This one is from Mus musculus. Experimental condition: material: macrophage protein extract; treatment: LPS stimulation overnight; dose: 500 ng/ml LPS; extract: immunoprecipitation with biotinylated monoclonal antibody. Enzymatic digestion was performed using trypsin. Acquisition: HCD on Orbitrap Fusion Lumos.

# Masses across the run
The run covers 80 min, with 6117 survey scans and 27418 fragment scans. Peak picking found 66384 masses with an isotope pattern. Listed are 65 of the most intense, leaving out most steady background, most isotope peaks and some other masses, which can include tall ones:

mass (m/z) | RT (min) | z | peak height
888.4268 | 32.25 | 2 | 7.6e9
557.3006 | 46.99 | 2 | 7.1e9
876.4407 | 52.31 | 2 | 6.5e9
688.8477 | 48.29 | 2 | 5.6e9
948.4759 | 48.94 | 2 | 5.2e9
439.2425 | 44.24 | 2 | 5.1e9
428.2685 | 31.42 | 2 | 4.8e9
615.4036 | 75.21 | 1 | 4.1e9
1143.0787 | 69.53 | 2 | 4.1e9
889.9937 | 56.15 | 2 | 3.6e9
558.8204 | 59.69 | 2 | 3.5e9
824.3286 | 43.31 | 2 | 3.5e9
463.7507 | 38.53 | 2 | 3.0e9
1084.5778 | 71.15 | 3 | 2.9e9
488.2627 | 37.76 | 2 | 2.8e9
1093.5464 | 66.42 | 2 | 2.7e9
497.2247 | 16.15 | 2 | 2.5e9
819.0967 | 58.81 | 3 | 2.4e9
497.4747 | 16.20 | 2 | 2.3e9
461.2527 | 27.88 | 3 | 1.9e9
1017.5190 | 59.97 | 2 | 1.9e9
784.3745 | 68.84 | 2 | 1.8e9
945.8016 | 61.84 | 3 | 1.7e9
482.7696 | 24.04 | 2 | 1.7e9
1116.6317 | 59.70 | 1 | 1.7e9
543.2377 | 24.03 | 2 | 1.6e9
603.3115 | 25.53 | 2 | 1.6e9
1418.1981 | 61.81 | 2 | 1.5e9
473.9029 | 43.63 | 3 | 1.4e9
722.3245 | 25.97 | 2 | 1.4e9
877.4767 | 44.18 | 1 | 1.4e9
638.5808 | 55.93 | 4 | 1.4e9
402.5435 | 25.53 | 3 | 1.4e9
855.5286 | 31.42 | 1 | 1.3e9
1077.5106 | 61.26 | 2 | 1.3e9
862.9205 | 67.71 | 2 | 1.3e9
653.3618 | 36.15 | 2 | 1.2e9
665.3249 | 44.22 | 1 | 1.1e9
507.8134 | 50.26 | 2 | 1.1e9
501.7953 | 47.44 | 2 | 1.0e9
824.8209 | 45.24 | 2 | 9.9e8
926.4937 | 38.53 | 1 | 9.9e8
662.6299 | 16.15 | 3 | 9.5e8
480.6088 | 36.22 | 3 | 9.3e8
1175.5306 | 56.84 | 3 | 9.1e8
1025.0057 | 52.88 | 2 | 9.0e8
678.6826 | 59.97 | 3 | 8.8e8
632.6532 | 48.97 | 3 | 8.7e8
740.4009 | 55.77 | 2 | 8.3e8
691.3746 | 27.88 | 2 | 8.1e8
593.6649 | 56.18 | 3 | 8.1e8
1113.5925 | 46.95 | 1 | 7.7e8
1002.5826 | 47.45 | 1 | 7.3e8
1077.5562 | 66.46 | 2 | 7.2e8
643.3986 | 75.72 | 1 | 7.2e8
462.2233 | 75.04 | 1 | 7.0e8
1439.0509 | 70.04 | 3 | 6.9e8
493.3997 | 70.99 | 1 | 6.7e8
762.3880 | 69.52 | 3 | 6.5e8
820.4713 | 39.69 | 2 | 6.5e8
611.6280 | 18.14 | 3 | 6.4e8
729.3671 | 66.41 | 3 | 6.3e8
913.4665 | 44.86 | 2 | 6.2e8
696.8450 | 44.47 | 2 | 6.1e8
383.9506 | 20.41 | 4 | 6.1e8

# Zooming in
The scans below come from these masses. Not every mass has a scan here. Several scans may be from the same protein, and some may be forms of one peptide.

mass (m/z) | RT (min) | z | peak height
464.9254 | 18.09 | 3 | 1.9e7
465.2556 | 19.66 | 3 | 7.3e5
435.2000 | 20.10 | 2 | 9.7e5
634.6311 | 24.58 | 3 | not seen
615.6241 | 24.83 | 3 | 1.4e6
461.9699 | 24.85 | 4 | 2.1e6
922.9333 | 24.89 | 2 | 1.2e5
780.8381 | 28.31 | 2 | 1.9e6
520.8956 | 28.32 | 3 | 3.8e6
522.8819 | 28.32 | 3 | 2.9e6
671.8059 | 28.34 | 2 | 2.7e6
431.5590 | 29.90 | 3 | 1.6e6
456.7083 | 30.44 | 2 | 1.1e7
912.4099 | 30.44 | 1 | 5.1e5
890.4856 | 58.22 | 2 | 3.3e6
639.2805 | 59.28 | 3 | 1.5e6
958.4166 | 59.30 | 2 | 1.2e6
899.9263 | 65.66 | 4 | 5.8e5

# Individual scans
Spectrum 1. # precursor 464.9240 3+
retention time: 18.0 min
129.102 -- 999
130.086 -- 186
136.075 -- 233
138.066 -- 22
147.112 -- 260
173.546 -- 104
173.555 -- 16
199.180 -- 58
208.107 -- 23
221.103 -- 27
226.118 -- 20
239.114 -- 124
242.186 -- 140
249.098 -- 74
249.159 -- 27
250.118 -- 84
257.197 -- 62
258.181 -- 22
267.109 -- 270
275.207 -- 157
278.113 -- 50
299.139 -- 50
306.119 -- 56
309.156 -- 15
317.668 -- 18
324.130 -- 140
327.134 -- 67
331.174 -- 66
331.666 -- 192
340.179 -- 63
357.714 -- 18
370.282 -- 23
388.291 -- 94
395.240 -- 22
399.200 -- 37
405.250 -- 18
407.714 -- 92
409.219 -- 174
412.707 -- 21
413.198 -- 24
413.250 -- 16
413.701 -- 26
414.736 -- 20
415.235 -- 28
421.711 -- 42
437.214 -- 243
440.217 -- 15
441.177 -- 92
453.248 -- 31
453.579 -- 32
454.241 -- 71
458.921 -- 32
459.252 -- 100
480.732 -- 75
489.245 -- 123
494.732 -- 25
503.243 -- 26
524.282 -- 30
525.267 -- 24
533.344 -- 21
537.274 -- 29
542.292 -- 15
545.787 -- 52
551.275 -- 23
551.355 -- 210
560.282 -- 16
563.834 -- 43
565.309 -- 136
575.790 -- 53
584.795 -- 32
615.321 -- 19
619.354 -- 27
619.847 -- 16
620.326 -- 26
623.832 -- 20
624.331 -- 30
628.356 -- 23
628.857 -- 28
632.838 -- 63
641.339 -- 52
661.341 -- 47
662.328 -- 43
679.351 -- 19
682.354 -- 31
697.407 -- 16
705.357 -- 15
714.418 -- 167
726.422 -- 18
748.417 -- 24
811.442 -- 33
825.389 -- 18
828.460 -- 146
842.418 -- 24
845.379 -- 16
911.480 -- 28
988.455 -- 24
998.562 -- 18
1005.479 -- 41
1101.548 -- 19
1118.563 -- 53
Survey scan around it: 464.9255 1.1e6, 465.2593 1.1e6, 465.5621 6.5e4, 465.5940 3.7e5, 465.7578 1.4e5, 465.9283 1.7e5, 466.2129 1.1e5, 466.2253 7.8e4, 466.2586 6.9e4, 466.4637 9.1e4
Peptide candidates:
#1 HEGLKNYYLKK (0.99)
Peak labels: 129.102 = y1-H2O | 130.086 = y1-NH3 | 136.075 = imm Y | 147.112 = y1 | 239.114 = a2 | 242.186 = internal LK | 249.098 = b2-H2O | 250.118 = internal NY-CO | 257.197 = y2-H2O | 258.181 = y2-NH3 | 267.109 = b2 | 275.207 = y2 | 278.113 = internal NY | 299.139 = internal YY-CO | 306.119 = b3-H2O | 324.130 = b3 | 327.134 = internal YY | 331.174 = b6-H2O++ | 331.666 = b6-NH3++ | 340.179 = b6++ | 357.714 = y5++ | 370.282 = y3-H2O | 388.291 = y3 | 405.250 = internal YLK | 409.219 = a4 | 412.707 = b7-H2O++ | 413.198 = b7-NH3++ | 413.250 = internal GLKN | 413.701 = b7-NH3++ isotope | 414.736 = y6++ | 421.711 = b7++ | 437.214 = b4 | 440.217 = internal YYL | 441.177 = internal NYY | 458.921 = prec-H2O+++ | 459.252 = prec-NH3+++ | 494.732 = b8-NH3++ | 503.243 = b8++ | 533.344 = y4-H2O | 551.275 = b9-NH3++ | 551.355 = y4 | 563.834 = y9++ | 565.309 = b5 | 615.321 = b10-NH3++ | 619.354 = y10-H2O++ | 619.847 = y10-NH3++ | 623.832 = b10++ | 624.331 = b10++ isotope | 628.356 = y10++ | 628.857 = y10++ isotope | 661.341 = b6-H2O | 662.328 = b6-NH3 | 679.351 = b6 | 714.418 = y5 | 811.442 = y6-NH3 | 825.389 = b7-NH3 | 828.460 = y6 | 842.418 = b7 | 988.455 = b8-NH3 | 1005.479 = b8 | 1118.563 = b9

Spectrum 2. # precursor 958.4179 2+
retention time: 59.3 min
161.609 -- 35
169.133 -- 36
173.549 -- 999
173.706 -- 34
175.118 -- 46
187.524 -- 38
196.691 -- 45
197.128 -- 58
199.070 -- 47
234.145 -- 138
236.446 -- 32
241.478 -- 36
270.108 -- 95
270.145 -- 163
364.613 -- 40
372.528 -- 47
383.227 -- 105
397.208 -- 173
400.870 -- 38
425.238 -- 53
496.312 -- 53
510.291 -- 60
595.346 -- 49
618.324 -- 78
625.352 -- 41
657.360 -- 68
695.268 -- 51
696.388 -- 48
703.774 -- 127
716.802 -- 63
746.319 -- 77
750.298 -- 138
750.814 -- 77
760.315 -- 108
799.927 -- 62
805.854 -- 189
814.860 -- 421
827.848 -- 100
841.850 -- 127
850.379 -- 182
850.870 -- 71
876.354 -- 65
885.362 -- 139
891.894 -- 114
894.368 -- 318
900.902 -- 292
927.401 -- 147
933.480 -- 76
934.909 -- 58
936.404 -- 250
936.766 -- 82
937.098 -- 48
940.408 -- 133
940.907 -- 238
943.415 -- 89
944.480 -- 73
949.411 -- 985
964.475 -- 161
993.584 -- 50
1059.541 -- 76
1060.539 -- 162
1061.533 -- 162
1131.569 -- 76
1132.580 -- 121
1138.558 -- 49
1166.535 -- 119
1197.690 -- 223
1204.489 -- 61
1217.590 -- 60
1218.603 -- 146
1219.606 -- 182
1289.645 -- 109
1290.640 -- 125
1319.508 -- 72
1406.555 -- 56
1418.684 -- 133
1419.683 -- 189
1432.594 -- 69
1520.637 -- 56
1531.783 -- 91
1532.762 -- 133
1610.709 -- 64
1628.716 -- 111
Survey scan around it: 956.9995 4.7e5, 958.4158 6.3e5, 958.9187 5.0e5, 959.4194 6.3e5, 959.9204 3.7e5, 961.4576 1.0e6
Peptide candidates:
#1 DTAPVLDSDGSYFIYSK and a calcium ion in place of two protons (+37.947 Da), position not fixed by the fragments (0.90)
Peak labels: 199.070 = b2-H2O | 234.145 = y2 | 270.108 = b3-H2O | 270.145 = internal TAP | 397.208 = y3 | 510.291 = y4 | 657.360 = y5 | 716.802 = y12++ | 750.298 = b7 | 805.854 = y14-H2O++ | 814.860 = y14++ | 850.379 = y15++ | 891.894 = y16-H2O++ | 900.902 = y16++ | 949.411 = prec-H2O++ | 964.475 = y8 | 1166.535 = y10 | 1319.508 = y11 | 1432.594 = y12 | 1610.709 = y14-H2O | 1628.716 = y14

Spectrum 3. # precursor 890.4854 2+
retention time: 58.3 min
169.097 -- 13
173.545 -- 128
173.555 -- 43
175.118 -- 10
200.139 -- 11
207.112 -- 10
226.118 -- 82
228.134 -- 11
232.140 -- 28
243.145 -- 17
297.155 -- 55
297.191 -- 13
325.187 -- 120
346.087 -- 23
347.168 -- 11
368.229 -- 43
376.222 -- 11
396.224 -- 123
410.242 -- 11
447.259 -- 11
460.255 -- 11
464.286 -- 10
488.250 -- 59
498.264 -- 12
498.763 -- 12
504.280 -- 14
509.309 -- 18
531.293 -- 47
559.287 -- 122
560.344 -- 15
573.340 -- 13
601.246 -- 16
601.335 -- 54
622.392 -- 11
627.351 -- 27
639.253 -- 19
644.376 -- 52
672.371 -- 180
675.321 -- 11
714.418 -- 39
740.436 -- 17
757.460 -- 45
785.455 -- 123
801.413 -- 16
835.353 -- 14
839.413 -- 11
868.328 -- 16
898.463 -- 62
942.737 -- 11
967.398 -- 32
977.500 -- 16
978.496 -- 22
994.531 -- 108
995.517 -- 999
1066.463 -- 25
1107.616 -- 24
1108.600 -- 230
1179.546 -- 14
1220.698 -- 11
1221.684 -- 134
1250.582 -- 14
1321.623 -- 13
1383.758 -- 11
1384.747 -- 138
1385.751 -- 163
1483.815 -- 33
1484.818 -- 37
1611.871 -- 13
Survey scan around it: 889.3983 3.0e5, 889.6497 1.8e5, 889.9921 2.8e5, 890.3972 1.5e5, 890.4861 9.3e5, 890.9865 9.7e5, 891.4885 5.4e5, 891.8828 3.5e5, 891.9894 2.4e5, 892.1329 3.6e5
Peptide candidates:
#1 APQVYILPPPAEQ[Deamidated]LSR (0.70)
#2 other (0.30)
Peak labels: 169.097 = b2 | 175.118 = y1 | 200.139 = internal QV-CO | 226.118 = internal PQ | 228.134 = internal QV | 297.155 = b3 | 325.187 = internal PQV | 368.229 = a4 | 376.222 = internal VYI | 396.224 = b4 | 488.250 = internal PQVY | 498.264 = y9++ | 498.763 = y9++ isotope | 504.280 = y4 | 531.293 = a5 | 559.287 = b5 | 601.335 = internal PQVYI | 644.376 = a6 | 672.371 = b6 | 714.418 = internal PQVYIL | 757.460 = a7 | 785.455 = b7 | 801.413 = y7 | 898.463 = y8 | 977.500 = y9-H2O | 978.496 = y9-NH3 | 995.517 = y9 | 1108.600 = y10 | 1221.684 = y11 | 1384.747 = y12 | 1385.751 = y12 isotope | 1483.815 = y13 | 1484.818 = y13 isotope | 1611.871 = y14

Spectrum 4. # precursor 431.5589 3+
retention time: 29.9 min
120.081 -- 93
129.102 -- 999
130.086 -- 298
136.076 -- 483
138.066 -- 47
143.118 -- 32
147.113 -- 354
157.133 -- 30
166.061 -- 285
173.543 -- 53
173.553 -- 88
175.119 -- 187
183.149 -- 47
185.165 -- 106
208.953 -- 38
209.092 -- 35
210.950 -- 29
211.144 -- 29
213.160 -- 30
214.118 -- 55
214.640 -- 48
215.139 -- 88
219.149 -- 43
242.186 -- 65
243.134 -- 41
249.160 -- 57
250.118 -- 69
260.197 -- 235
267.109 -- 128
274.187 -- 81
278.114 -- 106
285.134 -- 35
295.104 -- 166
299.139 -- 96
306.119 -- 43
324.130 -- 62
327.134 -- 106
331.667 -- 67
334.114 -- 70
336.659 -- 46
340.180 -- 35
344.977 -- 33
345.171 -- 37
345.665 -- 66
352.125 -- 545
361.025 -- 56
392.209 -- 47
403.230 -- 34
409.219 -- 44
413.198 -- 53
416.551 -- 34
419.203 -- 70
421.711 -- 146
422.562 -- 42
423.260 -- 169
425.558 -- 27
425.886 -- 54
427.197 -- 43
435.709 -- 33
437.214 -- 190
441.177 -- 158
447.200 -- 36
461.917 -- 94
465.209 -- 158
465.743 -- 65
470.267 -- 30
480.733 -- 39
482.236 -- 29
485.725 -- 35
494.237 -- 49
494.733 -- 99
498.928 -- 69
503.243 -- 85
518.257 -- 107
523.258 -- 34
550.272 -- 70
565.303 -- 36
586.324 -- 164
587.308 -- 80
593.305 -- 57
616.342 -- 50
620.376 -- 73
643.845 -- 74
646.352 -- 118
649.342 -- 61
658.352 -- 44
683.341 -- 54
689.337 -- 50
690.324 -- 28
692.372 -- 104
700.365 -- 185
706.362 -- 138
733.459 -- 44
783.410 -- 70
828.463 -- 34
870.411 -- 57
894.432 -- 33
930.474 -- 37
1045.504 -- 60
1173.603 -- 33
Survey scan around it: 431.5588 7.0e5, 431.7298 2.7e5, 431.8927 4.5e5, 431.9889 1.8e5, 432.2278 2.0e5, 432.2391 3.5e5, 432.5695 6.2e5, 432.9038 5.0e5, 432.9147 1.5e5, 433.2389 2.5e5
Peptide candidates:
#1 [Formyl]-HEGLKNYYLK (0.90)
Peak labels: 129.102 = y1-H2O | 130.086 = y1-NH3 | 136.076 = imm Y | 138.066 = a1 | 147.113 = y1 | 166.061 = b1 | 242.186 = y2-H2O | 250.118 = internal NY-CO | 260.197 = y2 | 267.109 = a2 | 278.114 = internal NY | 295.104 = b2 | 299.139 = internal YY-CO | 324.130 = a3 | 327.134 = internal YY | 334.114 = b3-H2O | 345.171 = b6-H2O++ | 345.665 = b6-NH3++ | 352.125 = b3 | 423.260 = y3 | 425.558 = prec-H2O+++ | 425.886 = prec-NH3+++ | 427.197 = b7-NH3++ | 435.709 = b7++ | 437.214 = a4 | 441.177 = internal NYY | 447.200 = b4-H2O | 465.209 = b4 | 586.324 = y4 | 593.305 = b5 | 683.341 = y5-NH3 | 689.337 = b6-H2O | 690.324 = b6-NH3 | 700.365 = y5 | 828.463 = y6 | 870.411 = b7

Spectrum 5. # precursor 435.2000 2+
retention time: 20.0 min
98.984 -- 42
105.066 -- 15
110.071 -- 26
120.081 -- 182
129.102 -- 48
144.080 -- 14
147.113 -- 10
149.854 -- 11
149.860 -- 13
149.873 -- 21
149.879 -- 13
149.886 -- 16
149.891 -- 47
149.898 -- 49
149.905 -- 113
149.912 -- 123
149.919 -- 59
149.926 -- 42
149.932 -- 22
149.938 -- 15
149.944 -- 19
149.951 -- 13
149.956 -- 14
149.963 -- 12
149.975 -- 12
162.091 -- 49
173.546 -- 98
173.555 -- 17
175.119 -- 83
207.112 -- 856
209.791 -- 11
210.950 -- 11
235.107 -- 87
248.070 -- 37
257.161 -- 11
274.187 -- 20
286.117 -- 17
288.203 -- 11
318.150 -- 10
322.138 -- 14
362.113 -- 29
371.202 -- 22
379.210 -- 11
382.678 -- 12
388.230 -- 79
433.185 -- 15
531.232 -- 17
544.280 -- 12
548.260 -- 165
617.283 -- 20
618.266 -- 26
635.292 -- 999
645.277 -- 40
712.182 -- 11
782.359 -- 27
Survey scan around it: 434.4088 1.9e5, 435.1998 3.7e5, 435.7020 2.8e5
Peptide candidates:
#1 SFSC[Carbamidomethyl]NVR (0.99)
Peak labels: 120.081 = imm F | 175.119 = y1 | 207.112 = a2 | 235.107 = b2 | 248.070 = internal SC[Carbamidomethyl] | 257.161 = y2-NH3 | 274.187 = y2 | 318.150 = y5++ | 322.138 = b3 | 362.113 = internal SC[Carbamidomethyl]N | 371.202 = y3-NH3 | 382.678 = y6-H2O++ | 388.230 = y3 | 531.232 = y4-NH3 | 548.260 = y4 | 617.283 = y5-H2O | 618.266 = y5-NH3 | 635.292 = y5 | 782.359 = y6

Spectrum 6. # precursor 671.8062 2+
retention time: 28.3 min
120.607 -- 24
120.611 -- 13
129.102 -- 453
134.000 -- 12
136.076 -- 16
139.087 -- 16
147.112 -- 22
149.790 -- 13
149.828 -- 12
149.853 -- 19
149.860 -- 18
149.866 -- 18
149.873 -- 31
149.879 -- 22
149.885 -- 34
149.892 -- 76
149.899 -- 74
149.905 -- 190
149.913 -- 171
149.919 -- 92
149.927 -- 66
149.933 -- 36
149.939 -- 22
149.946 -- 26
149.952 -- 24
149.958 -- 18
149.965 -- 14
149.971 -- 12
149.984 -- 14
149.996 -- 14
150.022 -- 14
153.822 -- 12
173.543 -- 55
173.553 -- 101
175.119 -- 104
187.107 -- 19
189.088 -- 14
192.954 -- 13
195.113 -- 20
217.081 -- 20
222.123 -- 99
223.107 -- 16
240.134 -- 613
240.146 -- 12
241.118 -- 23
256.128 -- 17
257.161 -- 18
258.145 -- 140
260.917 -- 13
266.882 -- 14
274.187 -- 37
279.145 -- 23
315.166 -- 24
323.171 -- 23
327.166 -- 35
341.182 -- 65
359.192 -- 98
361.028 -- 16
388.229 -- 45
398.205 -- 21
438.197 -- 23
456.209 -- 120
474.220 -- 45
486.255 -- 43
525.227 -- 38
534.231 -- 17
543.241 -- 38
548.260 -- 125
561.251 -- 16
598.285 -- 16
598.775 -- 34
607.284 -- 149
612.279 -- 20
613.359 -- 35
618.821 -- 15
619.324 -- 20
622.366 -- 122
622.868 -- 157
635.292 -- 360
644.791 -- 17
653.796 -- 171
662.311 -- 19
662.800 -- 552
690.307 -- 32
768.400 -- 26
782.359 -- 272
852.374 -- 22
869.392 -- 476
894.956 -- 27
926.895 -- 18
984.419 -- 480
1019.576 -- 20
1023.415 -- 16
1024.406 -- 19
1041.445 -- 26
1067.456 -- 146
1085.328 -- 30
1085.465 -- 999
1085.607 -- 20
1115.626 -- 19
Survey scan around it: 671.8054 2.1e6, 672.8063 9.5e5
Against scan 5, the neutral mass is about 473.21 Da heavier. Shared peaks include that scan's y1, y2, y3, y4, y5 and y6.
Peptide candidates:
#1 EKTDSFSC[Carbamidomethyl]NVR (0.99)
Peak labels: 175.119 = y1 | 189.088 = internal TD-CO | 217.081 = internal TD | 240.134 = b2-H2O | 241.118 = b2-NH3 | 257.161 = y2-NH3 | 258.145 = b2 | 274.187 = y2 | 341.182 = b3-H2O | 359.192 = b3 | 388.229 = y3 | 456.209 = b4-H2O | 474.220 = b4 | 534.231 = y9-H2O++ | 543.241 = y9++ | 548.260 = y4 | 561.251 = b5 | 598.285 = y10-H2O++ | 598.775 = y10-NH3++ | 607.284 = y10++ | 635.292 = y5 | 662.800 = prec-H2O++ | 690.307 = b6-H2O | 782.359 = y6 | 869.392 = y7 | 984.419 = y8 | 1067.456 = y9-H2O | 1085.465 = y9

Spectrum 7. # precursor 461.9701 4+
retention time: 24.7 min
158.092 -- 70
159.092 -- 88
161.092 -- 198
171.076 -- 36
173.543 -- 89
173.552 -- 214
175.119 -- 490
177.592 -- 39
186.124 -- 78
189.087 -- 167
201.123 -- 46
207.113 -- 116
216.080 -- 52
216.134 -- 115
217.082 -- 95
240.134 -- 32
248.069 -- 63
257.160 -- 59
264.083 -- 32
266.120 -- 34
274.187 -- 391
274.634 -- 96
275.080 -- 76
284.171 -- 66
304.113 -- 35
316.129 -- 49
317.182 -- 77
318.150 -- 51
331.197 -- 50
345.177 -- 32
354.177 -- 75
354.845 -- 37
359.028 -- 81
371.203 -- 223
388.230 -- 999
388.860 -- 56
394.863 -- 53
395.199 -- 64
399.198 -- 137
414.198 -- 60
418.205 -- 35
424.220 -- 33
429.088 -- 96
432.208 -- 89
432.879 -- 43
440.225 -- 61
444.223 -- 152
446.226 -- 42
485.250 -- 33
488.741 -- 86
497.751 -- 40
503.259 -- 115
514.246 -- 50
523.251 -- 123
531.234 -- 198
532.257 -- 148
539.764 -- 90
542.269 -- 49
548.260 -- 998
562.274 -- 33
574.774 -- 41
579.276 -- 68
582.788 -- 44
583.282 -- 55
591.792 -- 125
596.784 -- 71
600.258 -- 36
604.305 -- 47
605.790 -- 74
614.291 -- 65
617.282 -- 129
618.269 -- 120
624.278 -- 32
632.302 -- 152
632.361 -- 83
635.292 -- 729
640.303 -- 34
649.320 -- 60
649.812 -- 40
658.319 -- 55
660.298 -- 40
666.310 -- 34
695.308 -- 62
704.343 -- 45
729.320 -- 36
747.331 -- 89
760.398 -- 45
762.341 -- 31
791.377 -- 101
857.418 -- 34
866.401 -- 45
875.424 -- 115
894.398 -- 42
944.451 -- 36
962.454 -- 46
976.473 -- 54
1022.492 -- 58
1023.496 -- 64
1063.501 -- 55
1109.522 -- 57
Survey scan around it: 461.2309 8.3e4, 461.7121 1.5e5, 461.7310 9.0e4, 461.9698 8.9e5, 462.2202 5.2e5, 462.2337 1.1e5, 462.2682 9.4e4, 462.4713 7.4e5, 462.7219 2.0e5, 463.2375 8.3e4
Against scan 6, the neutral mass is about 502.25 Da heavier. The peaks in common include that scan's y1, y2, y3, y4 and y5. Moved by the same mass: scan 6's b2 to 760.398 (b6 here), b4 to 976.473 (b8 here), b5 to 1063.501 (b9 here).
Peptide candidates:
#1 TSKWEKTDSFSC[Carbamidomethyl]NVR (0.99)
Peak labels: 158.092 = y1-NH3 | 161.092 = a2 | 171.076 = b2-H2O | 175.119 = y1 | 189.087 = b2 | 216.134 = internal SK | 217.082 = internal TD | 248.069 = internal SC[Carbamidomethyl] | 257.160 = y2-NH3 | 266.120 = y4-NH3++ | 274.187 = y2 | 274.634 = y4++ | 275.080 = internal C[Carbamidomethyl]N | 304.113 = internal TDS | 316.129 = internal WE | 317.182 = b3 | 318.150 = y5++ | 345.177 = internal KTD | 371.203 = y3-NH3 | 388.230 = y3 | 432.208 = internal KTDS | 444.223 = internal KWE | 485.250 = b4-H2O | 488.741 = b8++ | 503.259 = b4 | 523.251 = b9-H2O++ | 531.234 = y4-NH3 | 532.257 = b9++ | 548.260 = y4 | 596.784 = b10-H2O++ | 604.305 = a5 | 605.790 = b10++ | 614.291 = b5-H2O | 617.282 = y5-H2O | 618.269 = y5-NH3 | 632.302 = b5 | 635.292 = y5 | 640.303 = b11-H2O++ | 729.320 = b12++ | 760.398 = b6 | 976.473 = b8 | 1063.501 = b9

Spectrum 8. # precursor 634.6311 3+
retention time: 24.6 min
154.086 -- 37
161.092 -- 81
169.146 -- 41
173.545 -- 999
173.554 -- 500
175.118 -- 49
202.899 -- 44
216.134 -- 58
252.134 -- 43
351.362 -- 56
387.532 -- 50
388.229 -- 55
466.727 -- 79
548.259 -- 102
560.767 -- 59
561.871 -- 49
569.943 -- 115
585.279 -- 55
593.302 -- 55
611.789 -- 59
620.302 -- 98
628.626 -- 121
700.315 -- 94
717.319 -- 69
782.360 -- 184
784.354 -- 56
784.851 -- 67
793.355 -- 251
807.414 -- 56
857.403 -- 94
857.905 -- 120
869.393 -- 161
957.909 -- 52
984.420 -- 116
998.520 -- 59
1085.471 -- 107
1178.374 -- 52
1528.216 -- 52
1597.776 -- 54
Compared with scan 7, this peptide measures about 57.02 Da heavier. Recurring here: that scan's y1, y3 and y4. Moved by the same mass, divided by the ion's charge: that scan's b9++ to 560.767.
Peptide candidates:
#1 TSKWEK[Carbamidomethyl]TDSFSC[Carbamidomethyl]NVR (0.60)
#2 TSKWE[Carbamidomethyl]KTDSFSC[Carbamidomethyl]NVR (0.15)
#3 other (0.25)
Peak labels (top candidate): 161.092 = a2 | 175.118 = y1 | 252.134 = b4++ | 388.229 = y3 | 548.259 = y4 | 560.767 = b9++ | 628.626 = prec-H2O+++ | 700.315 = y11++ | 782.360 = y6 | 784.354 = y12-H2O++ | 784.851 = y12-H2O++ isotope | 793.355 = y12++ | 857.403 = y13++ | 857.905 = y13++ isotope | 869.393 = y7 | 984.420 = y8 | 1085.471 = y9

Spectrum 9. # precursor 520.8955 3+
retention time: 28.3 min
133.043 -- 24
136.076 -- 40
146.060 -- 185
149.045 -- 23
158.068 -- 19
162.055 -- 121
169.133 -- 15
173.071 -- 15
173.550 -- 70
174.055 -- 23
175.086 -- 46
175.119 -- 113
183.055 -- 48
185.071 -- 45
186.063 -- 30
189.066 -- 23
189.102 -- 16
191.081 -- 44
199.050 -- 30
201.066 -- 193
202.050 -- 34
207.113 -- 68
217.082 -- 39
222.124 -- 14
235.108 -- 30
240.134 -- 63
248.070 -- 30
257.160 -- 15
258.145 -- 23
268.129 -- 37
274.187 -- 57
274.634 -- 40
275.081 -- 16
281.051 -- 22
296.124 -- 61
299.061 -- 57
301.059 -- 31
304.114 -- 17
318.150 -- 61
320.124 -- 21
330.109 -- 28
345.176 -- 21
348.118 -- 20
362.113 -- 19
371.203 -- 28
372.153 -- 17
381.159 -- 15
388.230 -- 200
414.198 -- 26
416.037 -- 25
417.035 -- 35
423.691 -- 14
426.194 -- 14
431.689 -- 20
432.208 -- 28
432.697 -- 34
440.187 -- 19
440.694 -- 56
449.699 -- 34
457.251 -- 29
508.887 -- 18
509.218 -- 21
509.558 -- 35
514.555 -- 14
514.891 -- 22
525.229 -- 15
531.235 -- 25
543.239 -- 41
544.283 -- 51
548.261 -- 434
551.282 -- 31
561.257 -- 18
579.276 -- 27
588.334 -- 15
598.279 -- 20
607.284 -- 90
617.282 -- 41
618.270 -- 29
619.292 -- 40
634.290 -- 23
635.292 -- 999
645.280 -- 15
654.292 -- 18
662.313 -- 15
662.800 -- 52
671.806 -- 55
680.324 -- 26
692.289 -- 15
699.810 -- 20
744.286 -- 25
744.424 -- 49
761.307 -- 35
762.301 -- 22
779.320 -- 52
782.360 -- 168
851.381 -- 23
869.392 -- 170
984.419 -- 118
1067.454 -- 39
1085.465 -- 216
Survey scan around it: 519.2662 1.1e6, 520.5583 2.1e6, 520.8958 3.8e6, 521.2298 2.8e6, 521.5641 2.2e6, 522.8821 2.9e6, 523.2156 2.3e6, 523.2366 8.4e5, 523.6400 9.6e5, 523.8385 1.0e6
Against scan 6, this peptide measures about 218.07 Da heavier. The two peak together, so the shorter may have broken off the longer in the ion source. Shared peaks include scan 6's y4, y5, y6, y7, y8, y9, y9++ and y10++. Moved by the same mass: that scan's b4 to 692.289 (b5 here), b5 to 779.320 (b6 here).
Peptide candidates:
#1 W[Dioxidation]EKTDSFSC[Carbamidomethyl]NVR (0.90)
Peak labels: 133.043 = imm C(cam) | 175.119 = y1 | 191.081 = a1 | 207.113 = internal SF-CO | 217.082 = internal TD | 235.108 = internal SF | 240.134 = internal EK-H2O | 248.070 = internal SC[Carbamidomethyl] | 257.160 = y2-NH3 | 258.145 = internal EK | 274.187 = y2 | 274.634 = y4++ | 275.081 = internal C[Carbamidomethyl]N | 304.114 = internal TDS | 318.150 = y5++ | 320.124 = a2 | 330.109 = b2-H2O | 345.176 = internal KTD | 348.118 = b2 | 362.113 = internal SC[Carbamidomethyl]N | 371.203 = y3-NH3 | 381.159 = b6-H2O++ | 388.230 = y3 | 426.194 = y7-H2O++ | 432.208 = internal KTDS | 514.891 = prec-H2O+++ | 531.235 = y4-NH3 | 543.239 = y9++ | 548.261 = y4 | 598.279 = y10-H2O++ | 607.284 = y10++ | 617.282 = y5-H2O | 618.270 = y5-NH3 | 635.292 = y5 | 662.800 = y11-H2O++ | 671.806 = y11++ | 692.289 = b5 | 761.307 = b6-H2O | 762.301 = b6-NH3 | 779.320 = b6 | 782.360 = y6 | 851.381 = y7-H2O | 869.392 = y7 | 984.419 = y8 | 1067.454 = y9-H2O | 1085.465 = y9

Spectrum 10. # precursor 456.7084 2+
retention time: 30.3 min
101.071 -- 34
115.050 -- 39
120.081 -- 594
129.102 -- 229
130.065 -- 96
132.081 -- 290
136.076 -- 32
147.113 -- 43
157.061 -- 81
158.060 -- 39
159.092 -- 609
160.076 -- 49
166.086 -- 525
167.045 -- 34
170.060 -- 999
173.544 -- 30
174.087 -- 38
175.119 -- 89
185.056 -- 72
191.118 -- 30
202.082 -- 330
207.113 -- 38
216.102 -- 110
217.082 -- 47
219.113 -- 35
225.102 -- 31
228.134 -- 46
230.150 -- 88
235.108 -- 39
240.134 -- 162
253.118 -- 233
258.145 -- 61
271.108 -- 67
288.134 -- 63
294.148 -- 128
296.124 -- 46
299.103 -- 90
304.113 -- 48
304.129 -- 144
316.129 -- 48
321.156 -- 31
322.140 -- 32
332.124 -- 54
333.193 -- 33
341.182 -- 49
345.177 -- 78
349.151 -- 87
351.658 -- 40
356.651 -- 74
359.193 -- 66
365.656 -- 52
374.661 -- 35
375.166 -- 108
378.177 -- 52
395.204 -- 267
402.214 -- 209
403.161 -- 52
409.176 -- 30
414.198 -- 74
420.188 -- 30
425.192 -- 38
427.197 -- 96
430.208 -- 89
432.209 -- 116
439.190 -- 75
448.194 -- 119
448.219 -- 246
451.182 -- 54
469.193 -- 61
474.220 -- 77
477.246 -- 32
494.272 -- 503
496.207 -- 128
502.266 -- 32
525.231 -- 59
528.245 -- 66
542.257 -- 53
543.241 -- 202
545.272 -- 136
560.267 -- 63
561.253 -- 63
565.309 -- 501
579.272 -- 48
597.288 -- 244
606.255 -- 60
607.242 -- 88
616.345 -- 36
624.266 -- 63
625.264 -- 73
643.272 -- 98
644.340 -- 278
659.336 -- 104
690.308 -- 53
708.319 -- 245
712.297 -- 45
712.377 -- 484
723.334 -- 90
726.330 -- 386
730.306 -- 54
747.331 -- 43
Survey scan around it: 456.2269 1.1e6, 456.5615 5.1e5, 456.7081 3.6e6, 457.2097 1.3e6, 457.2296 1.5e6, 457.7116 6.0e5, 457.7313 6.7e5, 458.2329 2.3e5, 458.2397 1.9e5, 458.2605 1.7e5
Peptide candidates:
#1 WEKTDSF (0.99)
Peak labels: 120.081 = imm F | 159.092 = imm W | 166.086 = y1 | 235.108 = y2-H2O | 253.118 = y2 | 288.134 = a2 | 304.113 = internal TDS | 316.129 = b2 | 322.140 = b5-NH3++ | 341.182 = internal EKT-H2O | 345.177 = internal KTD | 359.193 = internal EKT | 365.656 = b6-NH3++ | 427.197 = b3-NH3 | 432.209 = internal KTDS | 448.194 = prec-NH3++ | 451.182 = y4-H2O | 469.193 = y4 | 474.220 = internal EKTD | 528.245 = b4-NH3 | 545.272 = b4 | 579.272 = y5-H2O | 597.288 = y5 | 643.272 = b5-NH3 | 708.319 = y6-H2O | 726.330 = y6 | 730.306 = b6-NH3 | 747.331 = b6

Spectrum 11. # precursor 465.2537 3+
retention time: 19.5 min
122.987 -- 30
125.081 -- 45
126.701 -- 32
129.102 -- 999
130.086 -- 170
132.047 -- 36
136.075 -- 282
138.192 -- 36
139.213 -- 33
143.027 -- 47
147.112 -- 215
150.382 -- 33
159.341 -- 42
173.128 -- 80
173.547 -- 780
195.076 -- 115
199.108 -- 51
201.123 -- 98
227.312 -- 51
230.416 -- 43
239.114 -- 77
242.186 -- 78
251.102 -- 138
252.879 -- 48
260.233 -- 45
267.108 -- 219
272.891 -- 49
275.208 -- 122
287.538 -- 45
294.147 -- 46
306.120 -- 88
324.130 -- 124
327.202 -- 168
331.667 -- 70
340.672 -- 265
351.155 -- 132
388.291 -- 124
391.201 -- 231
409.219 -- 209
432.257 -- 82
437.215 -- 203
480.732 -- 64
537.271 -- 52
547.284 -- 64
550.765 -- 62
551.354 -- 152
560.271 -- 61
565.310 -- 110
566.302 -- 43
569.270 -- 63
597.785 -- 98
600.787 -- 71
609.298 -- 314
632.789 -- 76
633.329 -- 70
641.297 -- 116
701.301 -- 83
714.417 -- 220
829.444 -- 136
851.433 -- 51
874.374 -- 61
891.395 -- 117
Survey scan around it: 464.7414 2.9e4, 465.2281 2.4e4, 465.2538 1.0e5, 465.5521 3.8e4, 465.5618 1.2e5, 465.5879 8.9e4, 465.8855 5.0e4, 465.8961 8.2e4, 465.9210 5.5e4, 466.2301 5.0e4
Compared with scan 1, the neutral mass is about 0.99 Da heavier. Shared peaks include scan 1's b3, b4, b5, y1, y2, y3, y4 and y5. Moved by the same mass, divided by the ion's charge: that scan's b6++ to 340.672, y6 to 829.444.
Peptide candidates:
#1 HEGLKN[Deamidated]YYLKK (0.99)
Peak labels: 129.102 = y1-H2O | 130.086 = y1-NH3 | 136.075 = imm Y | 147.112 = y1 | 239.114 = a2 | 267.108 = b2 | 275.208 = y2 | 306.120 = b3-H2O | 324.130 = b3 | 331.667 = b6-H2O++ | 340.672 = b6++ | 388.291 = y3 | 409.219 = a4 | 437.215 = b4 | 551.354 = y4 | 560.271 = b9++ | 565.310 = b5 | 714.417 = y5 | 829.444 = y6

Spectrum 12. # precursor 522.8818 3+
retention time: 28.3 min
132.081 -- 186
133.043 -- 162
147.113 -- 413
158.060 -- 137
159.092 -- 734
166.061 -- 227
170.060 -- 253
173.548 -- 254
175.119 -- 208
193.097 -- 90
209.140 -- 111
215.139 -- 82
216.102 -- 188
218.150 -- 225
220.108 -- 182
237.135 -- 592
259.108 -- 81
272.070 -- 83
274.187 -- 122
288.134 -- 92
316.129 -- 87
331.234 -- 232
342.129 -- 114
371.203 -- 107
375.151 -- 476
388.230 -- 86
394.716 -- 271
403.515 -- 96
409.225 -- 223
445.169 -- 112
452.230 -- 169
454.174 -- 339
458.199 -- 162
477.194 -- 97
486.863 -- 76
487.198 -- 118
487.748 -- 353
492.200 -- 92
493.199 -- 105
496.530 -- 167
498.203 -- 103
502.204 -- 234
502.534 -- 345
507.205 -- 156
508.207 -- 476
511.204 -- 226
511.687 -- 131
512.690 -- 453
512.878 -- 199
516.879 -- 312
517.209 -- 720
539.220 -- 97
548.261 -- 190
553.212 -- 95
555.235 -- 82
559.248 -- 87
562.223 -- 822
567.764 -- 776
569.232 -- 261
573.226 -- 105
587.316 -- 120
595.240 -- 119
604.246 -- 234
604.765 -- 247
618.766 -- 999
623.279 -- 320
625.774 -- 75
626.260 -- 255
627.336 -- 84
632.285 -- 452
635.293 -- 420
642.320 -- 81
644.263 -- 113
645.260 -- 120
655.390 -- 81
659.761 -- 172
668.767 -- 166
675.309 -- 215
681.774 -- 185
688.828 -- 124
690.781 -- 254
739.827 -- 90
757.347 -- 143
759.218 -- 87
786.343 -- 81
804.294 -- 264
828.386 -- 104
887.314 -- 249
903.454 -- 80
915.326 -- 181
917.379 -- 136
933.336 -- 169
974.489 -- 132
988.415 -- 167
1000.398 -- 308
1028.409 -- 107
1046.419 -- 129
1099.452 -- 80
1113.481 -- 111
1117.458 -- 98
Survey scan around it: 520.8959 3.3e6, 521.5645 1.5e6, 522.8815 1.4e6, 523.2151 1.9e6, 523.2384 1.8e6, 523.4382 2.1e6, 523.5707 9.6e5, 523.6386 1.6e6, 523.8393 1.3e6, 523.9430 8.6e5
Compared with scan 9, the neutral mass is about 5.96 Da heavier. Recurring here: that scan's y1, y2, y3, y4 and y5.
Peptide candidates:
#1 WEKTDSFSC[Carbamidomethyl]NVR, carrying a calcium ion in place of two protons (+37.947 Da) at an undetermined site (0.75)
#2 other (0.25)
Peak labels: 133.043 = imm C(cam) | 159.092 = imm W | 175.119 = y1 | 274.187 = y2 | 288.134 = a2 | 316.129 = b2 | 371.203 = y3-NH3 | 388.230 = y3 | 511.687 = y8++ | 516.879 = prec-H2O+++ | 517.209 = prec-NH3+++ | 548.261 = y4 | 626.260 = y10++ | 635.293 = y5 | 681.774 = y11-H2O++ | 690.781 = y11++ | 915.326 = b7-NH3

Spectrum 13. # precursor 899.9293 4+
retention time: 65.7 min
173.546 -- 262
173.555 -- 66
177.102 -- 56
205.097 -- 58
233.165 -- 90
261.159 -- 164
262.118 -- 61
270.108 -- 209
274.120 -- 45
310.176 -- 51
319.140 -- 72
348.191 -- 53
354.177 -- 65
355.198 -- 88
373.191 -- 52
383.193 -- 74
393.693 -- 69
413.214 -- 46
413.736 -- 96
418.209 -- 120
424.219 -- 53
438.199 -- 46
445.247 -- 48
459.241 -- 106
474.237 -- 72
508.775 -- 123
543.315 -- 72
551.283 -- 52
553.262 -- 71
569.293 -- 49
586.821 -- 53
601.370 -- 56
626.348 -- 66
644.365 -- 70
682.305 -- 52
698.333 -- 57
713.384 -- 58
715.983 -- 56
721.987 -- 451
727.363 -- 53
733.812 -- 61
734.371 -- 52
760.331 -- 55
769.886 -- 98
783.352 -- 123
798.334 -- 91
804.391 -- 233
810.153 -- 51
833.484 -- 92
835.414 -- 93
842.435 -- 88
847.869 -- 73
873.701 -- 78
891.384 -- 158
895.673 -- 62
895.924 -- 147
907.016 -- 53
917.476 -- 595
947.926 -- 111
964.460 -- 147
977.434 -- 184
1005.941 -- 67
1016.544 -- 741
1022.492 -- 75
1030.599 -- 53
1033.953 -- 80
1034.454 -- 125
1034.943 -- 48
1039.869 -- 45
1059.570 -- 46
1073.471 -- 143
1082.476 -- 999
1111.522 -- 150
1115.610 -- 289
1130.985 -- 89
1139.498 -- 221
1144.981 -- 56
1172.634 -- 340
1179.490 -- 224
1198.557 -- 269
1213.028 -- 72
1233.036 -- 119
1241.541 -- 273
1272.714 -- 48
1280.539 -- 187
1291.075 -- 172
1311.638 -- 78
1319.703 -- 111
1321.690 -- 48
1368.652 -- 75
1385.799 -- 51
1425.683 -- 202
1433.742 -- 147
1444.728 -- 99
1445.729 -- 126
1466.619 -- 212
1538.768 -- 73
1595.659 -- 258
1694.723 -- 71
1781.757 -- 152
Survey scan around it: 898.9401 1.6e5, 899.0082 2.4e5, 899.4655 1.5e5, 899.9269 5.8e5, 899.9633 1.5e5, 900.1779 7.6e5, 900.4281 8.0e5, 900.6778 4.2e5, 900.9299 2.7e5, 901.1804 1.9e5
Peptide candidates:
#1 KDVSLTC[Carbamidomethyl]LVVGFNPGDISVEWTSN[Deamidated]GHTEENYK (0.98)
Peak labels: 177.102 = internal GF-CO | 205.097 = internal GF | 262.118 = internal FN | 270.108 = internal PGD | 274.120 = internal C[Carbamidomethyl]L | 310.176 = y2 | 319.140 = internal GFN | 373.191 = internal C[Carbamidomethyl]LV | 383.193 = internal PGDI | 393.693 = b7-H2O++ | 418.209 = internal VGFN | 424.219 = y3 | 459.241 = b8++ | 474.237 = internal TC[Carbamidomethyl]LV | 508.775 = b9++ | 543.315 = b5 | 553.262 = y4 | 569.293 = internal PGDISV | 586.821 = b11++ | 626.348 = b6-H2O | 644.365 = b6 | 682.305 = y5 | 721.987 = y19+++ | 733.812 = y12++ | 783.352 = y6 | 798.334 = y13++ | 804.391 = b7 | 847.869 = y14++ | 891.384 = y15++ | 895.673 = prec-NH3++++ | 895.924 = prec-NH3++++ isotope | 917.476 = b8 | 947.926 = y16++ | 977.434 = y8 | 1016.544 = b9 | 1033.953 = y18++ | 1034.454 = y18++ isotope | 1073.471 = y19-H2O++ | 1082.476 = y19++ | 1115.610 = b10 | 1130.985 = y20-NH3++ | 1139.498 = y20++ | 1172.634 = b11 | 1179.490 = y10 | 1213.028 = y21++ | 1233.036 = y22-NH3++ | 1241.541 = y22++ | 1280.539 = y11 | 1291.075 = y23++ | 1319.703 = b12 | 1433.742 = b13 | 1466.619 = y12 | 1595.659 = y13 | 1694.723 = y14 | 1781.757 = y15

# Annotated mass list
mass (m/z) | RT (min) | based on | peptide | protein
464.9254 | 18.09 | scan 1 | HEGLKNYYLKK | Ighg2b
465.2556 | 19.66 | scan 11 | HEGLKN[Deamidated]YYLKK | Ighg2b
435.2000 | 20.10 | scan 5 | SFSC[Carbamidomethyl]NVR | Ighg2b
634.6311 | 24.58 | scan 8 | TSKWEK[Carbamidomethyl]TDSFSC[Carbamidomethyl]NVR (uncertain) | Ighg2b, if the peptide is right
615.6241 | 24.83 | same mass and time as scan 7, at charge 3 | TSKWEKTDSFSC[Carbamidomethyl]NVR | Ighg2b
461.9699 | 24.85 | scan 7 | TSKWEKTDSFSC[Carbamidomethyl]NVR | Ighg2b
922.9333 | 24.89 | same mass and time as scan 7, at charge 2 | TSKWEKTDSFSC[Carbamidomethyl]NVR | Ighg2b
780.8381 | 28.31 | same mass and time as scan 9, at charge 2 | W[Dioxidation]EKTDSFSC[Carbamidomethyl]NVR | Ighg2b
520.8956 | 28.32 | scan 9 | W[Dioxidation]EKTDSFSC[Carbamidomethyl]NVR | Ighg2b
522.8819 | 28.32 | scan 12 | WEKTDSFSC[Carbamidomethyl]NVR + a calcium ion in place of two protons (+37.947 Da) (site open) (uncertain) | Ighg2b, if the peptide is right
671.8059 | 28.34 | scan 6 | EKTDSFSC[Carbamidomethyl]NVR | Ighg2b
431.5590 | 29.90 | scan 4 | [Formyl]-HEGLKNYYLK | Ighg2b
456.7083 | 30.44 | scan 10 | WEKTDSF | Ighg2b
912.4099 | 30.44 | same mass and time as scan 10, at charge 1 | WEKTDSF | Ighg2b
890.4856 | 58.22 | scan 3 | APQVYILPPPAEQ[Deamidated]LSR (uncertain) | Ighg2b, if the peptide is right
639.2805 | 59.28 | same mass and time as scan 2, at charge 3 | DTAPVLDSDGSYFIYSK plus a calcium ion in place of two protons (+37.947 Da), site not determined | Ighg2b
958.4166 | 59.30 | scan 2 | DTAPVLDSDGSYFIYSK with a calcium ion in place of two protons (+37.947 Da); the site is not settled | Ighg2b
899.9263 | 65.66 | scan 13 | KDVSLTC[Carbamidomethyl]LVVGFNPGDISVEWTSN[Deamidated]GHTEENYK | Ighg2b

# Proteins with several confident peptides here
- Scans 1, 2, 4, 5, 6, 7, 9, 10, 11 and 13: 9 peptides of Immunoglobulin heavy constant gamma 2B (Ighg2b, P01867). These scans cover residues 249-297 and 302-327 of its 404 residues. Scans 3, 8 and 12 may belong here too.